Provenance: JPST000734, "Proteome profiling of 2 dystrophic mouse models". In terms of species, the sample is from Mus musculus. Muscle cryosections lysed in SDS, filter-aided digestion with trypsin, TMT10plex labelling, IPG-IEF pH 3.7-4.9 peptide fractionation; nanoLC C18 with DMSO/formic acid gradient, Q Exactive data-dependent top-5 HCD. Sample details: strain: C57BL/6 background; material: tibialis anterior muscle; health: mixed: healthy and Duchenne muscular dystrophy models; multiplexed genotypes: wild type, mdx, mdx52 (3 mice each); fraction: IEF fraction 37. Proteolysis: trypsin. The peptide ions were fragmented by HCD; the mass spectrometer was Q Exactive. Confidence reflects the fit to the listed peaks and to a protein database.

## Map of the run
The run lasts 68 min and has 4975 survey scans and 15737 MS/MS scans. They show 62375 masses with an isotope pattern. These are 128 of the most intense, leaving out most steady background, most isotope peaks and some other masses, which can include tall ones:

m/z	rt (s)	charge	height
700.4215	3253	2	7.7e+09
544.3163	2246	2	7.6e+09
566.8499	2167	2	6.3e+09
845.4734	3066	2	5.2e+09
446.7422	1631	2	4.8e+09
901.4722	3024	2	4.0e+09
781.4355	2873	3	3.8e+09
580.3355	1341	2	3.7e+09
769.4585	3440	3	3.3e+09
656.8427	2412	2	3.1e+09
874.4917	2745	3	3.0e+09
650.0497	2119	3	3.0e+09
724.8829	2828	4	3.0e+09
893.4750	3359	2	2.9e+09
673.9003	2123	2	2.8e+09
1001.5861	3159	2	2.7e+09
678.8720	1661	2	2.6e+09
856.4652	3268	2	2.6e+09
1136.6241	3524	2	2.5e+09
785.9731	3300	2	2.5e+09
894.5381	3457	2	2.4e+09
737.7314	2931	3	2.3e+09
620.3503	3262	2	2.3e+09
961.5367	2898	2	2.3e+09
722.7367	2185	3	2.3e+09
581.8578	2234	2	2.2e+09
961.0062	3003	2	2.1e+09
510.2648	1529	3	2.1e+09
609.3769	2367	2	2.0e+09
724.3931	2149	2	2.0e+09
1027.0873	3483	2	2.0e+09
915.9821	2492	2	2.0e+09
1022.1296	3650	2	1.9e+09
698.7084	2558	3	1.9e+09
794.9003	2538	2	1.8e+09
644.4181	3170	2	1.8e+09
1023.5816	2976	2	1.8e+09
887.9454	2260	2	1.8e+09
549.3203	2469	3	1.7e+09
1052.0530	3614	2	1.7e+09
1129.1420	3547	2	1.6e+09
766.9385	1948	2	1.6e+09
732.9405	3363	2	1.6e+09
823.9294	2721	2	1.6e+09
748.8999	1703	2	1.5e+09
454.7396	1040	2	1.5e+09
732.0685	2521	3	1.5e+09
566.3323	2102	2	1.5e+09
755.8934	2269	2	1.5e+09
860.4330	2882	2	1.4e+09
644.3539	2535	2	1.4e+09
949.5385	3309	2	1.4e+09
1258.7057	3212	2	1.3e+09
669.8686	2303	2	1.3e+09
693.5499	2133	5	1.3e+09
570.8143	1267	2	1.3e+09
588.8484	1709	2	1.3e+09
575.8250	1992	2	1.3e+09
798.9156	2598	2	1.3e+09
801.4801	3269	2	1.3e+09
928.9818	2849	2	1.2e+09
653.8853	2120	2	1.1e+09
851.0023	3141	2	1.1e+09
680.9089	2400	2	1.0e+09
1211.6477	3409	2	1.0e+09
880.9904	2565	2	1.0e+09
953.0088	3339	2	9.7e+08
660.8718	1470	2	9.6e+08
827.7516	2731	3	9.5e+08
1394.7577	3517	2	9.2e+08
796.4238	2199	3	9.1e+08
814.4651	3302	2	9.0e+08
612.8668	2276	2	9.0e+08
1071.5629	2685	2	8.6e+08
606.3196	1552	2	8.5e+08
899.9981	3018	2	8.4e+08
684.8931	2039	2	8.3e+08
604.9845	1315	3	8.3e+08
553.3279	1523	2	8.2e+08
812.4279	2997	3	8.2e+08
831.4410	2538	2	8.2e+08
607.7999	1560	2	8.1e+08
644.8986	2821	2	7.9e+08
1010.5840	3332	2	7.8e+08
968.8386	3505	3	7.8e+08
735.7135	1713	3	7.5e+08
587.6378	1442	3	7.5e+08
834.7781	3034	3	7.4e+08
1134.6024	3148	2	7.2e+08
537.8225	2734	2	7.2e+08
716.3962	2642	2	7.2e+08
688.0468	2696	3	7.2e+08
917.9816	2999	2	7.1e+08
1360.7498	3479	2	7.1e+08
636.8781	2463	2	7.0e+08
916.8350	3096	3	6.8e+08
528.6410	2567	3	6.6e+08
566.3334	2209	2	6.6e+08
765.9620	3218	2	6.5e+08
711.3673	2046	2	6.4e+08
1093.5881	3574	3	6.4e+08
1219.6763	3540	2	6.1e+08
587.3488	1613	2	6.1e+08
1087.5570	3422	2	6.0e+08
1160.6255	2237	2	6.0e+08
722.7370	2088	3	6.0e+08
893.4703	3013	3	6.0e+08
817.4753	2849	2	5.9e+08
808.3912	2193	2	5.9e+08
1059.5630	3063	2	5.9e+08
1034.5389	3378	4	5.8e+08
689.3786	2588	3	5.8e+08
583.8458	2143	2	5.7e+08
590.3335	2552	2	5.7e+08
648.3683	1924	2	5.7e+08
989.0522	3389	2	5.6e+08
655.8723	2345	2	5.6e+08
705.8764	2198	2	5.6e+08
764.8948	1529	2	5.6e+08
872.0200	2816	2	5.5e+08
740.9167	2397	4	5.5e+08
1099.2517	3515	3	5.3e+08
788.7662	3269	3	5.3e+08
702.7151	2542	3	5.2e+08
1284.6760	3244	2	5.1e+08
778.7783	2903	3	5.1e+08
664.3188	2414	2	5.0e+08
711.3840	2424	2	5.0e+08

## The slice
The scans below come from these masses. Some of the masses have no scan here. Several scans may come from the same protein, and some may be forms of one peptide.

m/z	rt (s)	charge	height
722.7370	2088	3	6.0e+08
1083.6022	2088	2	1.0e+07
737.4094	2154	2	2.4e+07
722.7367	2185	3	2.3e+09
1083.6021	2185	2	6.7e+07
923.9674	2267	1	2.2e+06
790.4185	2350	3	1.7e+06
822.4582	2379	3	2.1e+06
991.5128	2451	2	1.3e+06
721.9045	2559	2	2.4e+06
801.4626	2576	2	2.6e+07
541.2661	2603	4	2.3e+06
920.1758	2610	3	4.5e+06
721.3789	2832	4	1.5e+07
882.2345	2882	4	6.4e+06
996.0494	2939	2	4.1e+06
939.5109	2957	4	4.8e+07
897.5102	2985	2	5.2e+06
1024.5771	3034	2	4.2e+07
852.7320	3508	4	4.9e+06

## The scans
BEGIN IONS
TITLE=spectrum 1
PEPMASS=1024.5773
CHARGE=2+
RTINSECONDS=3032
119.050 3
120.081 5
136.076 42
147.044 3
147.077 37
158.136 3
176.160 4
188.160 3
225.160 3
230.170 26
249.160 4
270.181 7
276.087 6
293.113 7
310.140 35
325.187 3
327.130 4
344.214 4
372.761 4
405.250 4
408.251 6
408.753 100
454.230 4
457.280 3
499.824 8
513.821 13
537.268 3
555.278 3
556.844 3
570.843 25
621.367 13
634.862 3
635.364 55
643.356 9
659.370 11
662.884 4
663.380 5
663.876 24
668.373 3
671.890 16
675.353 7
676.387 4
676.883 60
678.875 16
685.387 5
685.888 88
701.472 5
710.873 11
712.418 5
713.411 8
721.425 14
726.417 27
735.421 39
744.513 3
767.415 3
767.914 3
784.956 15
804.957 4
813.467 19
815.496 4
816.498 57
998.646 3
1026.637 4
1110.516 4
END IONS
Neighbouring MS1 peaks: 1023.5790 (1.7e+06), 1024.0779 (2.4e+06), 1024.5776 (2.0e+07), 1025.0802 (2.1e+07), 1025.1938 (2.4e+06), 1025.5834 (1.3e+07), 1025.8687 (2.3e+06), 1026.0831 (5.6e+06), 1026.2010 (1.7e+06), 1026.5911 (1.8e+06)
Proposed peptide: (tmt)-NK(tmt)DPLNETVVGLYQ [0.99]
Matched peaks: 147.077 [y1], 310.140 [y2], 344.214 [b1], 701.472 [b2], 816.498 [b3], 1026.637 [b5], 635.364 [b7++], 685.888 [b8++], 735.421 [b9++], 784.956 [b10++], 813.467 [b11++], 293.113 [y2-NH3], 676.883 [b8-H2O++], 726.417 [b9-H2O++], 804.957 [b11-NH3++], 998.646 [a5], 270.181 [int VGL], 325.187 [int PLN], 454.230 [int PLNE], 555.278 [int PLNET], 136.076 [immonium Y], 230.170 [whole tag]

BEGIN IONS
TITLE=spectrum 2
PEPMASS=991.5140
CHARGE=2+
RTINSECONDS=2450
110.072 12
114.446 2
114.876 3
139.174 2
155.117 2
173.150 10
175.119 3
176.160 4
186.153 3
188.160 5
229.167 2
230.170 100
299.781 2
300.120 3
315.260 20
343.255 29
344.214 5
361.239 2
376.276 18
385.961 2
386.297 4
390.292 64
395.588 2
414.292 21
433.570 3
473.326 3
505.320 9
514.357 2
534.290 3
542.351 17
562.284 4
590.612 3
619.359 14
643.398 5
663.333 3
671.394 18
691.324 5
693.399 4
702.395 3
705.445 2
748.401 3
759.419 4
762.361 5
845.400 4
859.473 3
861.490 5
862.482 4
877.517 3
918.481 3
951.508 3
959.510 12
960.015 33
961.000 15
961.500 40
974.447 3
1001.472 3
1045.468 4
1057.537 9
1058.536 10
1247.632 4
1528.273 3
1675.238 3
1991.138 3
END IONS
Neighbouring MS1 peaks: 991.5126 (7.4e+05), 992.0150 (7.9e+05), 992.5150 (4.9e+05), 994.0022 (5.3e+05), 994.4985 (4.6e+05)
Proposed peptide: not identified

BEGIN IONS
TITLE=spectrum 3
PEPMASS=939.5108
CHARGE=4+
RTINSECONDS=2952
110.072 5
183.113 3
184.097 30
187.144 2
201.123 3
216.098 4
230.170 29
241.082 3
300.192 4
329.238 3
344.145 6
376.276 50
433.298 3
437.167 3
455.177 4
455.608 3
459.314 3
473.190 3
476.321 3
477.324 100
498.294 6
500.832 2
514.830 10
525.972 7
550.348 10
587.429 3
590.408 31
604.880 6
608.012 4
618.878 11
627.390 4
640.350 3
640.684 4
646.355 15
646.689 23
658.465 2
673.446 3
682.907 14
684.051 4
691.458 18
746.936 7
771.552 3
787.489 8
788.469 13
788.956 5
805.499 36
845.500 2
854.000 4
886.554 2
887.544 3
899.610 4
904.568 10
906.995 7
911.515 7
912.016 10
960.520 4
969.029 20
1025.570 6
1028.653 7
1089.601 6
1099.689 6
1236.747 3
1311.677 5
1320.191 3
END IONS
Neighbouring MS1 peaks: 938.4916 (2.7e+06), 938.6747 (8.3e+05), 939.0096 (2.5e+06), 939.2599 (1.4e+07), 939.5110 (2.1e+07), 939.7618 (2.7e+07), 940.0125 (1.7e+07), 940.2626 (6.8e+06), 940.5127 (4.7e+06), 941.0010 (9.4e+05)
Proposed peptide: (tmt)-K(tmt)ALQEAHQQTLDDLQAEEDK(succ)VNTLTK(tmt) selected as M+1 [0.90]
Matched peaks: 376.276 [y1], 477.324 [y2], 590.408 [y3], 691.458 [y4], 805.499 [y5], 904.568 [y6], 587.429 [b1], 658.465 [b2], 771.552 [b3], 899.610 [b4], 1028.653 [b5], 514.830 [b5++], 1099.689 [b6], 550.348 [b6++], 1236.747 [b7], 618.878 [b7++], 682.907 [b8++], 455.608 [b8+++], 746.936 [b9++], 498.294 [b9+++], 854.000 [b11++], 911.515 [b12++], 608.012 [b12+++], 969.029 [b13++], 646.355 [b13+++], 1025.570 [b14++], 684.051 [b14+++], 1089.601 [b15++], 1311.677 [b19++], 459.314 [y2-H2O], 673.446 [y4-H2O], 787.489 [y5-H2O], 788.469 [y5-NH3], 886.554 [y6-H2O], 887.544 [y6-NH3], 960.520 [b13-NH3++], 216.098 [int NT], 344.145 [int DK(succ)], 455.177 [int EDK(succ)-H2O], 473.190 [int EDK(succ)], 110.072 [immonium H], 230.170 [whole tag], 646.689 [b13+++ iso1], 912.016 [b12++ iso1]

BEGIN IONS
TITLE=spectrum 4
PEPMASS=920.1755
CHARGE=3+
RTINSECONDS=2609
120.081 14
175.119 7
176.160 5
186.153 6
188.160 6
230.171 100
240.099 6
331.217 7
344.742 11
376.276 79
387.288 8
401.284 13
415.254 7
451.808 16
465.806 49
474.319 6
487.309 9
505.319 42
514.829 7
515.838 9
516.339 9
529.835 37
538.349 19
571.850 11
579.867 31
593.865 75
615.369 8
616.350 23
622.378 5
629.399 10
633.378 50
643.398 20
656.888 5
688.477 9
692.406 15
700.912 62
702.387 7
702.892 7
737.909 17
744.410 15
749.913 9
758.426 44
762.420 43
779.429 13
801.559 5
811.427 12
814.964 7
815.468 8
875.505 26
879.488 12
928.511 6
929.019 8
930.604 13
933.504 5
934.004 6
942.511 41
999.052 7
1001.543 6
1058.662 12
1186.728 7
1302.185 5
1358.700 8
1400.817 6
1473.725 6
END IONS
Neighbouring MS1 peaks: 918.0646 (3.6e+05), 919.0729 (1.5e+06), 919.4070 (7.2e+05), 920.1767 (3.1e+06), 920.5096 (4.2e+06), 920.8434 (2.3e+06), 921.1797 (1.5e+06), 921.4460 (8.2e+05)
Proposed peptide: (tmt)-TK(tmt)LEQQVDDLEGS(-h2o)LEQEK(tmt) [0.85]
Matched peaks: 376.276 [y1], 505.319 [y2], 633.378 [y3], 762.420 [y4], 875.505 [y5], 1001.543 [y7], 1358.700 [y10], 1473.725 [y11], 331.217 [b1], 688.477 [b2], 344.742 [b2++], 801.559 [b3], 401.284 [b3++], 930.604 [b4], 465.806 [b4++], 1058.662 [b5], 529.835 [b5++], 1186.728 [b6], 593.865 [b6++], 643.398 [b7++], 1400.817 [b8], 700.912 [b8++], 758.426 [b9++], 814.964 [b10++], 879.488 [b11++], 942.511 [b13++], 999.052 [b14++], 487.309 [y2-H2O], 615.369 [y3-H2O], 616.350 [y3-NH3], 744.410 [y4-H2O], 692.406 [b8-NH3++], 749.913 [b9-NH3++], 933.504 [b13-H2O++], 934.004 [b13-NH3++], 230.171 [whole tag], 815.468 [b10++ iso1]

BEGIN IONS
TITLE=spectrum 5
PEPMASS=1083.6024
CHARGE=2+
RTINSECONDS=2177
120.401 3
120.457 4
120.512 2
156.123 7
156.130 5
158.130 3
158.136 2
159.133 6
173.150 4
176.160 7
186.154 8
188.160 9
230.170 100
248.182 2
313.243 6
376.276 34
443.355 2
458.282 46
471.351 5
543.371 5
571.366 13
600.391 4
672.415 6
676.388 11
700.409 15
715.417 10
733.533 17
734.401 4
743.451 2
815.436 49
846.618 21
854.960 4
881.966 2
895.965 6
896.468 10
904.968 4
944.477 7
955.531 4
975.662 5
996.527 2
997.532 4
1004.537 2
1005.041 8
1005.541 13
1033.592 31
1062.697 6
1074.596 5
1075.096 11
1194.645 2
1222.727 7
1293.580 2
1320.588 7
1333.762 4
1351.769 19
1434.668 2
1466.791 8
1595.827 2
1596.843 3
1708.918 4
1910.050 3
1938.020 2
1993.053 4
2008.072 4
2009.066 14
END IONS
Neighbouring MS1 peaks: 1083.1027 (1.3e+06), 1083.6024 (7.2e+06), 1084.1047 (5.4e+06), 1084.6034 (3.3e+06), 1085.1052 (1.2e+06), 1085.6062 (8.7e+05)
Proposed peptide: (tmt)-K(succ)LEDEC(cam)SELK(tmt)K(tmt) [0.90]
Matched peaks: 376.276 [y1], 733.533 [y2], 846.618 [y3], 975.662 [y4], 1062.697 [y5], 1222.727 [y6], 1351.769 [y7], 676.388 [y7++], 1466.791 [y8], 1595.827 [y9], 1708.918 [y10], 854.960 [y10++], 458.282 [b1], 571.366 [b2], 700.409 [b3], 815.436 [b4], 944.477 [b5], 1320.588 [b8], 895.965 [b10++], 1333.762 [y7-H2O], 543.371 [a2], 672.415 [a3], 1074.596 [precursor-H2O++], 1075.096 [precursor-NH3++], 443.355 [int LK(tmt)-CO], 471.351 [int LK(tmt)], 600.391 [int ELK(tmt)], 230.170 [whole tag], 896.468 [b10++ iso1], 1596.843 [y9 iso1]

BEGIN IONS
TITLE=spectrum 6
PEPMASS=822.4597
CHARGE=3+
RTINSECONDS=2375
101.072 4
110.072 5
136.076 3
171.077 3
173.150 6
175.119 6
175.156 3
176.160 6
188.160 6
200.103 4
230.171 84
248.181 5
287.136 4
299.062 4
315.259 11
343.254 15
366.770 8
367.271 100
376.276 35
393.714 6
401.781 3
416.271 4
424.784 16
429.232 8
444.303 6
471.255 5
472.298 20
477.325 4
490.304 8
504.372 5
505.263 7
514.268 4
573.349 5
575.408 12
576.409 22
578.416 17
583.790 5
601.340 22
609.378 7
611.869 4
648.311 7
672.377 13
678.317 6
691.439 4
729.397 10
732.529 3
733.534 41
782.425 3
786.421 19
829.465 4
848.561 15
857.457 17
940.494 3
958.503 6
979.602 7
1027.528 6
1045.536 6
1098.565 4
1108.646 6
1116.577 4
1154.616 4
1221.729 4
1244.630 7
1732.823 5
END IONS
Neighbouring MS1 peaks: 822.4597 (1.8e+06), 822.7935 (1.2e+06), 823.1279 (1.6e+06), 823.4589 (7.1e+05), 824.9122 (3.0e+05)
Proposed peptide: (tmt)-LEEAGGATSAQIEMN(deam)K(tmt)K(tmt) [0.99]
Matched peaks: 376.276 [y1], 733.534 [y2], 367.271 [y2++], 848.561 [y3], 424.784 [y3++], 979.602 [y4], 490.304 [y4++], 1108.646 [y5], 1221.729 [y6], 343.254 [b1], 472.298 [b2], 601.340 [b3], 672.377 [b4], 729.397 [b5], 786.421 [b6], 857.457 [b7], 958.503 [b8], 1045.536 [b9], 1116.577 [b10], 1244.630 [b11], 1732.823 [b15], 416.271 [y3-NH3++], 940.494 [b8-H2O], 1027.528 [b9-H2O], 1098.565 [b10-H2O], 315.259 [a1], 444.303 [a2], 573.349 [a3], 829.465 [a7], 200.103 [int AQ], 287.136 [int SAQ], 101.072 [immonium Q], 230.171 [whole tag]

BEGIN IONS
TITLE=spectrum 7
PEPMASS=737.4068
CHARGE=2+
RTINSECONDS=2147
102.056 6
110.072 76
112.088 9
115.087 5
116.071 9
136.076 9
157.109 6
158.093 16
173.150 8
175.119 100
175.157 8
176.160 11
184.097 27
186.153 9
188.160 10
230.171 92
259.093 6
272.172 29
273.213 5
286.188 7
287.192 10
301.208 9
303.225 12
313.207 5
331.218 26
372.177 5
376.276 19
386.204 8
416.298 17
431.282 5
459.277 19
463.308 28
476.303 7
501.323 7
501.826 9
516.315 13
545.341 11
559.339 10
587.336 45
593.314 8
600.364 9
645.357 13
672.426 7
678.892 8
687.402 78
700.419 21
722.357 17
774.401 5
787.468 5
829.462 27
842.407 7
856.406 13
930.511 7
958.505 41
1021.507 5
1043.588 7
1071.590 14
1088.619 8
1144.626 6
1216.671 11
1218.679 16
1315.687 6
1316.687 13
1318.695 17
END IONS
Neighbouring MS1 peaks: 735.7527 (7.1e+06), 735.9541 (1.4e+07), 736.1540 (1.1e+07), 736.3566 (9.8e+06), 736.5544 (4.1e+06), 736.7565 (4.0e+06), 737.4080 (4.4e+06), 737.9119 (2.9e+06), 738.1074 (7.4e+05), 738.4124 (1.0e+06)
Proposed peptide: (tmt)-TQQIEELK(succ)R [0.45]; alternatively (tmt)-TQQLEELK(succ)R [0.45]
Matched peaks (top candidate): 175.119 [y1], 516.315 [y3], 645.357 [y4], 774.401 [y5], 331.218 [b1], 459.277 [b2], 587.336 [b3], 700.419 [b4], 829.462 [b5], 958.505 [b6], 1071.590 [b7], 157.109 [y1-H2O], 158.093 [y1-NH3], 386.204 [y2-NH3], 303.225 [a1], 431.282 [a2], 559.339 [a3], 672.426 [a4], 930.511 [a6], 1043.588 [a7], 372.177 [int IEE], 102.056 [immonium E], 112.088 [immonium R-NH3], 230.171 [whole tag]

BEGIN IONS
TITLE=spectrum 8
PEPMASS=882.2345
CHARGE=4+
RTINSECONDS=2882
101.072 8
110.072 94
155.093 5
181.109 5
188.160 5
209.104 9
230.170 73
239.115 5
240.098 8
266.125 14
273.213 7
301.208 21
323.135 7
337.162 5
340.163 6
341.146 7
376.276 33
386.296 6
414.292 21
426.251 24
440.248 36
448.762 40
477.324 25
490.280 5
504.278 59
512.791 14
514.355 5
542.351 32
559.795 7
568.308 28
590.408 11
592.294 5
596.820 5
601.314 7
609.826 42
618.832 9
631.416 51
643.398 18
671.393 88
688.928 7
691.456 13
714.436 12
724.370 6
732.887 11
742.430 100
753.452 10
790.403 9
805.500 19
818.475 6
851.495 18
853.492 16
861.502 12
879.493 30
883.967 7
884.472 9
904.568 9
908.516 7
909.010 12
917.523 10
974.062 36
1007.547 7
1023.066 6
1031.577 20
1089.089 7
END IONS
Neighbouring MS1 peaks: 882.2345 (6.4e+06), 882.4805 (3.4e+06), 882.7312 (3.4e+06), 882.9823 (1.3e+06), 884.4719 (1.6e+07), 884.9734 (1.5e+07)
Proposed peptide: (tmt)-ALQEAHQQTLDDLQAEEDK(tmt)VNTLTK(tmt) [0.99]
Matched peaks: 376.276 [y1], 477.324 [y2], 590.408 [y3], 691.456 [y4], 805.500 [y5], 904.568 [y6], 631.416 [y7++], 688.928 [y8++], 753.452 [y9++], 853.492 [y11++], 917.523 [y12++], 974.062 [y13++], 1031.577 [y14++], 1089.089 [y15++], 301.208 [b1], 414.292 [b2], 542.351 [b3], 671.393 [b4], 742.430 [b5], 879.493 [b6], 440.248 [b6++], 1007.547 [b7], 504.278 [b7++], 568.308 [b8++], 618.832 [b9++], 732.887 [b11++], 790.403 [b12++], 908.516 [y12-H2O++], 909.010 [y12-NH3++], 1023.066 [y14-NH3++], 559.795 [b8-NH3++], 609.826 [b9-H2O++], 724.370 [b11-NH3++], 273.213 [a1], 386.296 [a2], 514.355 [a3], 643.398 [a4], 714.436 [a5], 851.495 [a6], 181.109 [int AH-CO], 209.104 [int AH], 266.125 [int HQ], 337.162 [int AHQ], 101.072 [immonium Q], 110.072 [immonium H], 230.170 [whole tag]

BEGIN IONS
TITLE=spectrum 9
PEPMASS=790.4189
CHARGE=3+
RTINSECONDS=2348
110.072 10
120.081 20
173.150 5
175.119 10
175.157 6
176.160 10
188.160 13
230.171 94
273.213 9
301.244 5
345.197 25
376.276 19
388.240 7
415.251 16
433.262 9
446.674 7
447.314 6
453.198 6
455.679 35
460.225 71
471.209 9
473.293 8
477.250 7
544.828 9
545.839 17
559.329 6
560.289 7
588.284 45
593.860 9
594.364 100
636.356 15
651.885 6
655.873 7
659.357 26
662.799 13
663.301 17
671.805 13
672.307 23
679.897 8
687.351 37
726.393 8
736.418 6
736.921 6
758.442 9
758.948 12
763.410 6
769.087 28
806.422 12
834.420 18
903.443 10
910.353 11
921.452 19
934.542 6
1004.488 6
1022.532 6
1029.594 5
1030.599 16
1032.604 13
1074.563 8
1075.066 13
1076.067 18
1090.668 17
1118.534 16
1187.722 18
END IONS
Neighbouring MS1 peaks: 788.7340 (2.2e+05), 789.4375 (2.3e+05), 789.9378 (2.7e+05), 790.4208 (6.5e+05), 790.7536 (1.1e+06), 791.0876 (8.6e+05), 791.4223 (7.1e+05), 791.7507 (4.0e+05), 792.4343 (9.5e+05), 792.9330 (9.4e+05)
Proposed peptide: (tmt)-DDQVFSM(ox)NPPK(tmt)YD(-h2o)K(tmt) [0.90]
Matched peaks: 376.276 [y1], 473.293 [y2], 636.356 [y3], 1090.668 [y5], 545.839 [y5++], 1187.722 [y6], 594.364 [y6++], 345.197 [b1], 460.225 [b2], 588.284 [b3], 687.351 [b4], 834.420 [b5], 921.452 [b6], 903.443 [b6-H2O], 1004.488 [b7-CH4SO], 1118.534 [b8-CH4SO], 560.289 [a3], 659.357 [a4], 806.422 [a5], 769.087 [precursor-CH4SO+++], 120.081 [immonium F], 230.171 [whole tag]

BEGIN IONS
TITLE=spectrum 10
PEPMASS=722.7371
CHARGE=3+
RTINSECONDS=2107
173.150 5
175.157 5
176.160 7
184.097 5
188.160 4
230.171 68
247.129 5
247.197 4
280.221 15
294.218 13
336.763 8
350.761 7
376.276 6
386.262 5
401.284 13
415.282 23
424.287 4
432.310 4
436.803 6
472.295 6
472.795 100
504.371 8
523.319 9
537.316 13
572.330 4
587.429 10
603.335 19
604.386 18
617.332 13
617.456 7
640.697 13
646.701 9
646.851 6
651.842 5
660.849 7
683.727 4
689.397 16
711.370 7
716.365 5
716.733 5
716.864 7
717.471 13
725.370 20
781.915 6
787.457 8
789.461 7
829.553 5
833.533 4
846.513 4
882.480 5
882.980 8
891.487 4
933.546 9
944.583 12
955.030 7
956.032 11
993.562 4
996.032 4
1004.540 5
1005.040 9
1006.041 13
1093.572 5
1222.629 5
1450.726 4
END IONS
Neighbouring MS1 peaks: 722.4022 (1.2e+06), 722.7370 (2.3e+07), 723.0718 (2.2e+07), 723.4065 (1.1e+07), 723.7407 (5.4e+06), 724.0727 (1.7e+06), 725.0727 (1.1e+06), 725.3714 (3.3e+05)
Proposed peptide: (tmt)-K(tmt)LEDEC(cam)SELK(succ)K(tmt) [0.90]
Matched peaks: 376.276 [y1], 604.386 [y2], 717.471 [y3], 846.513 [y4], 933.546 [y5], 1093.572 [y6], 1222.629 [y7], 587.429 [b1], 294.218 [b1++], 350.761 [b2++], 829.553 [b3], 415.282 [b3++], 944.583 [b4], 472.795 [b4++], 537.316 [b5++], 617.332 [b6++], 660.849 [b7++], 725.370 [b8++], 781.915 [b9++], 651.842 [b7-H2O++], 716.365 [b8-H2O++], 716.733 [precursor-H2O+++], 230.171 [whole tag], 716.864 [b8-H2O++ iso1]

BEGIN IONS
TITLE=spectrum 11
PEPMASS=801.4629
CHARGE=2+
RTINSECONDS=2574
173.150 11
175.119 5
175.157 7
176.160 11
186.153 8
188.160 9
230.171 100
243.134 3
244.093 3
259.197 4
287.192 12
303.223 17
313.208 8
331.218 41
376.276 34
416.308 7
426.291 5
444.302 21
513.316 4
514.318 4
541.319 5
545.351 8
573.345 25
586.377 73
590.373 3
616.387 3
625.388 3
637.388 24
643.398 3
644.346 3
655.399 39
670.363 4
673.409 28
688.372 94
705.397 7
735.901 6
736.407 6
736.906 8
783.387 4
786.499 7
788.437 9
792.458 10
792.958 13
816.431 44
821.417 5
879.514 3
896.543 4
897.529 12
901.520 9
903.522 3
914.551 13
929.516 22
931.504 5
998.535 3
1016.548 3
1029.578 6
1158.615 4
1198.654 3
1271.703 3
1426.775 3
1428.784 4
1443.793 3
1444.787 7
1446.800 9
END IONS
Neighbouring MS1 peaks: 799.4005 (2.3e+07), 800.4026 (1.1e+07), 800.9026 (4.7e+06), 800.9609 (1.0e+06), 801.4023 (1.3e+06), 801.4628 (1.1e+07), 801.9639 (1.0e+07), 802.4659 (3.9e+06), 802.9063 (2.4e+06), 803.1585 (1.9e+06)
Proposed peptide: (tmt)-TLEDQLSE(-h2o)VK(tmt) [0.85]
Matched peaks: 376.276 [y1], 586.377 [y3], 673.409 [y4], 786.499 [y5], 914.551 [y6], 1029.578 [y7], 1158.615 [y8], 1271.703 [y9], 331.218 [b1], 444.302 [b2], 573.345 [b3], 688.372 [b4], 816.431 [b5], 929.516 [b6], 1016.548 [b7], 655.399 [y4-H2O], 896.543 [y6-H2O], 897.529 [y6-NH3], 426.291 [b2-H2O], 670.363 [b4-H2O], 998.535 [b7-H2O], 303.223 [a1], 416.308 [a2], 545.351 [a3], 788.437 [a5], 901.520 [a6], 792.458 [precursor-H2O++], 243.134 [int LE], 244.093 [int DQ], 230.171 [whole tag], 792.958 [precursor-H2O++ iso1]

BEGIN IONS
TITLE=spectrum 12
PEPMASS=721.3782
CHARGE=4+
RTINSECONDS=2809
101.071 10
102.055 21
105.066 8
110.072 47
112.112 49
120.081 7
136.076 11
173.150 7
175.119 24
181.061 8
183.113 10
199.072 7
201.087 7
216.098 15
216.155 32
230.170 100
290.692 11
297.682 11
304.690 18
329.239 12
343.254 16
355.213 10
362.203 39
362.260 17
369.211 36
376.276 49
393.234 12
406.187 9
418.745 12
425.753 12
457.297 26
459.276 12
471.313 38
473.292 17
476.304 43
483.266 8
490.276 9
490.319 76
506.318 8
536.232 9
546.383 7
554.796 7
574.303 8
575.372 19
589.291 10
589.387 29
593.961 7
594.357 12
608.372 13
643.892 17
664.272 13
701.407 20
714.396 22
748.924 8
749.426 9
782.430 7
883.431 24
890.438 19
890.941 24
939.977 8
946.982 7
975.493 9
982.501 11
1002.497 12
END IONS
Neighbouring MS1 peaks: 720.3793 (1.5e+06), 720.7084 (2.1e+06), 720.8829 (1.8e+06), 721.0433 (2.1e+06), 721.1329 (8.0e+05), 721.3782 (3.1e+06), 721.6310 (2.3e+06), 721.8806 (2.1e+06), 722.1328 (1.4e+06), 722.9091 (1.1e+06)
Proposed peptide: (tmt)-VQHELEEAEERADIAESQVNK(tmt) [0.99]
Matched peaks: 376.276 [y1], 490.319 [y2], 589.387 [y3], 329.239 [b1], 457.297 [b2], 594.357 [b3], 297.682 [b3++], 362.203 [b4++], 418.745 [b5++], 483.266 [b6++], 883.431 [b13++], 589.291 [b13+++], 939.977 [b14++], 975.493 [b15++], 473.292 [y2-NH3], 574.303 [b8-H2O++], 101.071 [immonium Q], 102.055 [immonium E], 110.072 [immonium H], 230.170 [whole tag]

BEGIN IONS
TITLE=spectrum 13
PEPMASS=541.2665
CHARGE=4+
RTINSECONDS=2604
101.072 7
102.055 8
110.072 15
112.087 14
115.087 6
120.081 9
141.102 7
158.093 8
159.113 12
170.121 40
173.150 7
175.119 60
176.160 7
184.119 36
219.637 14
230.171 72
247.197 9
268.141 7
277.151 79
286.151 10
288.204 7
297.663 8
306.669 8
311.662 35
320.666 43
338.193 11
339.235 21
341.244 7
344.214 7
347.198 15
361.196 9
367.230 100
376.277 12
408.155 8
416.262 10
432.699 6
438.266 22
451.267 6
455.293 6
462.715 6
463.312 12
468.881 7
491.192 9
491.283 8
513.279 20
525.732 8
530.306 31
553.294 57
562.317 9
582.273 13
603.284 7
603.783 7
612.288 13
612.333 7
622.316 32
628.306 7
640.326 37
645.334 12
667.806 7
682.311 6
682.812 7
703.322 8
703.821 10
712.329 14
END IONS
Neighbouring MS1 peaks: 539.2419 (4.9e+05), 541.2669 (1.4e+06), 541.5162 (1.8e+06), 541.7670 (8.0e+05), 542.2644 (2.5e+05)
Proposed peptide: (tmt)-HADSVAELGEQIDNLQR plus a calcium ion in place of two protons (+37.947 Da), site not determined [0.90]
Matched peaks: 175.119 [y1], 416.262 [y3], 530.306 [y4], 462.715 [y7++], 612.288 [y10++], 712.329 [y12++], 367.230 [b1], 184.119 [b1++], 438.266 [b2], 219.637 [b2++], 553.294 [b3], 277.151 [b3++], 640.326 [b4], 320.666 [b4++], 158.093 [y1-NH3], 286.151 [y2-NH3], 513.279 [y4-NH3], 603.284 [y10-H2O++], 667.806 [y11-H2O++], 703.322 [y12-H2O++], 703.821 [y12-NH3++], 622.316 [b4-H2O], 311.662 [b4-H2O++], 361.196 [b5-H2O++], 339.235 [a1], 612.333 [a4], 101.072 [immonium Q], 102.055 [immonium E], 110.072 [immonium H], 112.087 [immonium R-NH3], 230.171 [whole tag], 603.783 [y10-H2O++ iso1]

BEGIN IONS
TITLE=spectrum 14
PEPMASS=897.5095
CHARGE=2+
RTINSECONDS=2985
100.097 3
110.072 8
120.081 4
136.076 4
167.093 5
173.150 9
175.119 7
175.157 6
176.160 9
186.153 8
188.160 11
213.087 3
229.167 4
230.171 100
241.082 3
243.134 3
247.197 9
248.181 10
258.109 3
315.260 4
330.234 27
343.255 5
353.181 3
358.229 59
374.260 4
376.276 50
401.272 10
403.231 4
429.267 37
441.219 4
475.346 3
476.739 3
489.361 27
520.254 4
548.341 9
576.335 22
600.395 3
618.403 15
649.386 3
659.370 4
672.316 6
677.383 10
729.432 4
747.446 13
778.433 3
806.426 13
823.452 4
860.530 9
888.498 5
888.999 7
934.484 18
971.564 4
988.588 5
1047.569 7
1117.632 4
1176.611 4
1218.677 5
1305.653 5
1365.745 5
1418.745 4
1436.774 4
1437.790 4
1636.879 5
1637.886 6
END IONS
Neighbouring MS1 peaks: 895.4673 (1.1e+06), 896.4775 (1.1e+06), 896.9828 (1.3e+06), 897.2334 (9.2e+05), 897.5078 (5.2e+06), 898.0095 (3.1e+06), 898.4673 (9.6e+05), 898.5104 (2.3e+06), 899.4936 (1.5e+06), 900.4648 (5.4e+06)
Proposed peptide: (tmt)-QAFTQ(deam)QIEELK(tmt) [0.99]
Matched peaks: 376.276 [y1], 489.361 [y2], 618.403 [y3], 747.446 [y4], 860.530 [y5], 988.588 [y6], 1117.632 [y7], 1218.677 [y8], 1365.745 [y9], 1436.774 [y10], 358.229 [b1], 429.267 [b2], 576.335 [b3], 677.383 [b4], 806.426 [b5], 934.484 [b6], 1047.569 [b7], 1176.611 [b8], 1305.653 [b9], 1418.745 [b10], 600.395 [y3-H2O], 729.432 [y4-H2O], 971.564 [y6-NH3], 659.370 [b4-H2O], 330.234 [a1], 401.272 [a2], 548.341 [a3], 649.386 [a4], 778.433 [a5], 888.498 [precursor-H2O++], 888.999 [precursor-NH3++], 243.134 [int IE], 258.109 [int Q(deam)Q], 120.081 [immonium F], 230.171 [whole tag], 1437.790 [y10 iso1]

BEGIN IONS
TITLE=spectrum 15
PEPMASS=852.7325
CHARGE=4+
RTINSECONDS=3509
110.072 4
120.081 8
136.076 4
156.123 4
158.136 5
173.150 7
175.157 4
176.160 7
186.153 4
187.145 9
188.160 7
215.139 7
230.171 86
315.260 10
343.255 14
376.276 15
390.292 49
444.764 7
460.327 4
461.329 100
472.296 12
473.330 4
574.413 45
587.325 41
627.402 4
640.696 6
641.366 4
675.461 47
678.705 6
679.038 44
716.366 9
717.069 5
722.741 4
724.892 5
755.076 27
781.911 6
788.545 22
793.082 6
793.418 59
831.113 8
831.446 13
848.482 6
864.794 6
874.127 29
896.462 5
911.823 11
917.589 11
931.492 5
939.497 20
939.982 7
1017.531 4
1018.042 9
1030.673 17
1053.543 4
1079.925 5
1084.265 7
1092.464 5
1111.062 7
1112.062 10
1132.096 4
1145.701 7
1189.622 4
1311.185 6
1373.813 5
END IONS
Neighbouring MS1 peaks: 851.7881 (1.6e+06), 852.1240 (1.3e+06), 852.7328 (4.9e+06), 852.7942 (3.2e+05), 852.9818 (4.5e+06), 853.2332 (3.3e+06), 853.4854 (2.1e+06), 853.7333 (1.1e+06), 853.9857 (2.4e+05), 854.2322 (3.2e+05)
Proposed peptide: no reliable match

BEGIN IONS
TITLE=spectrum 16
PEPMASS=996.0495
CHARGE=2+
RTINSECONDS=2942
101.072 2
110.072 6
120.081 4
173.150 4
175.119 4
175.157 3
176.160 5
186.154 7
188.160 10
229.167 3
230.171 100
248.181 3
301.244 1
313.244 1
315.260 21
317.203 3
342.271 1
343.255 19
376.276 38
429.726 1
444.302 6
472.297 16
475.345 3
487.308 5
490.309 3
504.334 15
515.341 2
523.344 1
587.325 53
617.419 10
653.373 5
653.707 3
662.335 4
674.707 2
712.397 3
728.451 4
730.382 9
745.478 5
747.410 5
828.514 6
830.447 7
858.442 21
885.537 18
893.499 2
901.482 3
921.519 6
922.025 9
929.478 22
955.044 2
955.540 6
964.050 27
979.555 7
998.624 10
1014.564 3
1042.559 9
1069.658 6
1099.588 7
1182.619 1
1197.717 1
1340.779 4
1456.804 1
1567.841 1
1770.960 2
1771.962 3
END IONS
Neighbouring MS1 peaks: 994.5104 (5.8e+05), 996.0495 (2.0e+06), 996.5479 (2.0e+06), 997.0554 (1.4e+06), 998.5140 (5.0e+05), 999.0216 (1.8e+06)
Proposed peptide: (tmt)-IEDE(me)QALGM(ox)QLQK(tmt) [0.90]
Matched peaks: 376.276 [y1], 504.334 [y2], 617.419 [y3], 745.478 [y4], 343.255 [b1], 472.297 [b2], 587.325 [b3], 730.382 [b4], 858.442 [b5], 929.478 [b6], 1042.559 [b7], 1099.588 [b8], 487.308 [y2-NH3], 728.451 [y4-NH3], 828.514 [y5-CH4SO], 885.537 [y6-CH4SO], 998.624 [y7-CH4SO], 1069.658 [y8-CH4SO], 1197.717 [y9-CH4SO], 1340.779 [y10-CH4SO], 1182.619 [b9-CH4SO], 315.260 [a1], 444.302 [a2], 830.447 [a5], 901.482 [a6], 1014.564 [a7], 964.050 [precursor-CH4SO++], 101.072 [immonium Q], 230.171 [whole tag]

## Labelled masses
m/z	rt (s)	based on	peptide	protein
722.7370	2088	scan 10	(tmt)-K(tmt)LEDEC(cam)SELK(succ)K(tmt)	Myh4 (or a close relative)
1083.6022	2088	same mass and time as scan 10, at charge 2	(tmt)-K(tmt)LEDEC(cam)SELK(succ)K(tmt)	Myh4 (or a close relative)
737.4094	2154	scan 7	(tmt)-TQQIEELK(succ)R (I or L uncertain)	Myh4 (or a close relative)
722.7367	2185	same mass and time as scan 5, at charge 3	(tmt)-K(succ)LEDEC(cam)SELK(tmt)K(tmt)	Myh4 (or a close relative)
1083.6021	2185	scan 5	(tmt)-K(succ)LEDEC(cam)SELK(tmt)K(tmt)	Myh4 (or a close relative)
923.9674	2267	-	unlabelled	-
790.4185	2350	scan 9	(tmt)-DDQVFSM(ox)NPPK(tmt)YD(-h2o)K(tmt)	Myh4
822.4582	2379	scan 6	(tmt)-LEEAGGATSAQIEMN(deam)K(tmt)K(tmt)	Myh4 (or a close relative)
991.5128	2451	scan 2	unlabelled	-
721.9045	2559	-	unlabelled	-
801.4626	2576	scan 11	(tmt)-TLEDQLSE(-h2o)VK(tmt)	Myh4
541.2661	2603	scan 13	(tmt)-HADSVAELGEQIDNLQR with a calcium ion in place of two protons (+37.947 Da) (unlocalised)	Myh4 (or a close relative)
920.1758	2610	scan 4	(tmt)-TK(tmt)LEQQVDDLEGS(-h2o)LEQEK(tmt)	Myh4 (or a close relative)
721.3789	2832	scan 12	(tmt)-VQHELEEAEERADIAESQVNK(tmt)	a variant or close relative of Myh4
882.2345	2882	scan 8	(tmt)-ALQEAHQQTLDDLQAEEDK(tmt)VNTLTK(tmt)	Myh4 (or a close relative)
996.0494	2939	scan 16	(tmt)-IEDE(me)QALGM(ox)QLQK(tmt)	Myh4 (or a close relative)
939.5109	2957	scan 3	(tmt)-K(tmt)ALQEAHQQTLDDLQAEEDK(succ)VNTLTK(tmt) selected as M+1	Myh4 (or a close relative)
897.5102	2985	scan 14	(tmt)-QAFTQ(deam)QIEELK(tmt)	Myh4 (or a close relative)
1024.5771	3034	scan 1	(tmt)-NK(tmt)DPLNETVVGLYQ	Myh4 (or a close relative)
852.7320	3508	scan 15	unlabelled	-

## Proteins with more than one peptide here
- Scans 1, 3, 4, 5, 6, 7, 8, 9, 10, 11, 12, 13, 14 and 16: 13 peptides of Myosin-4 (Myh4, Q5SX39) or of its close relatives.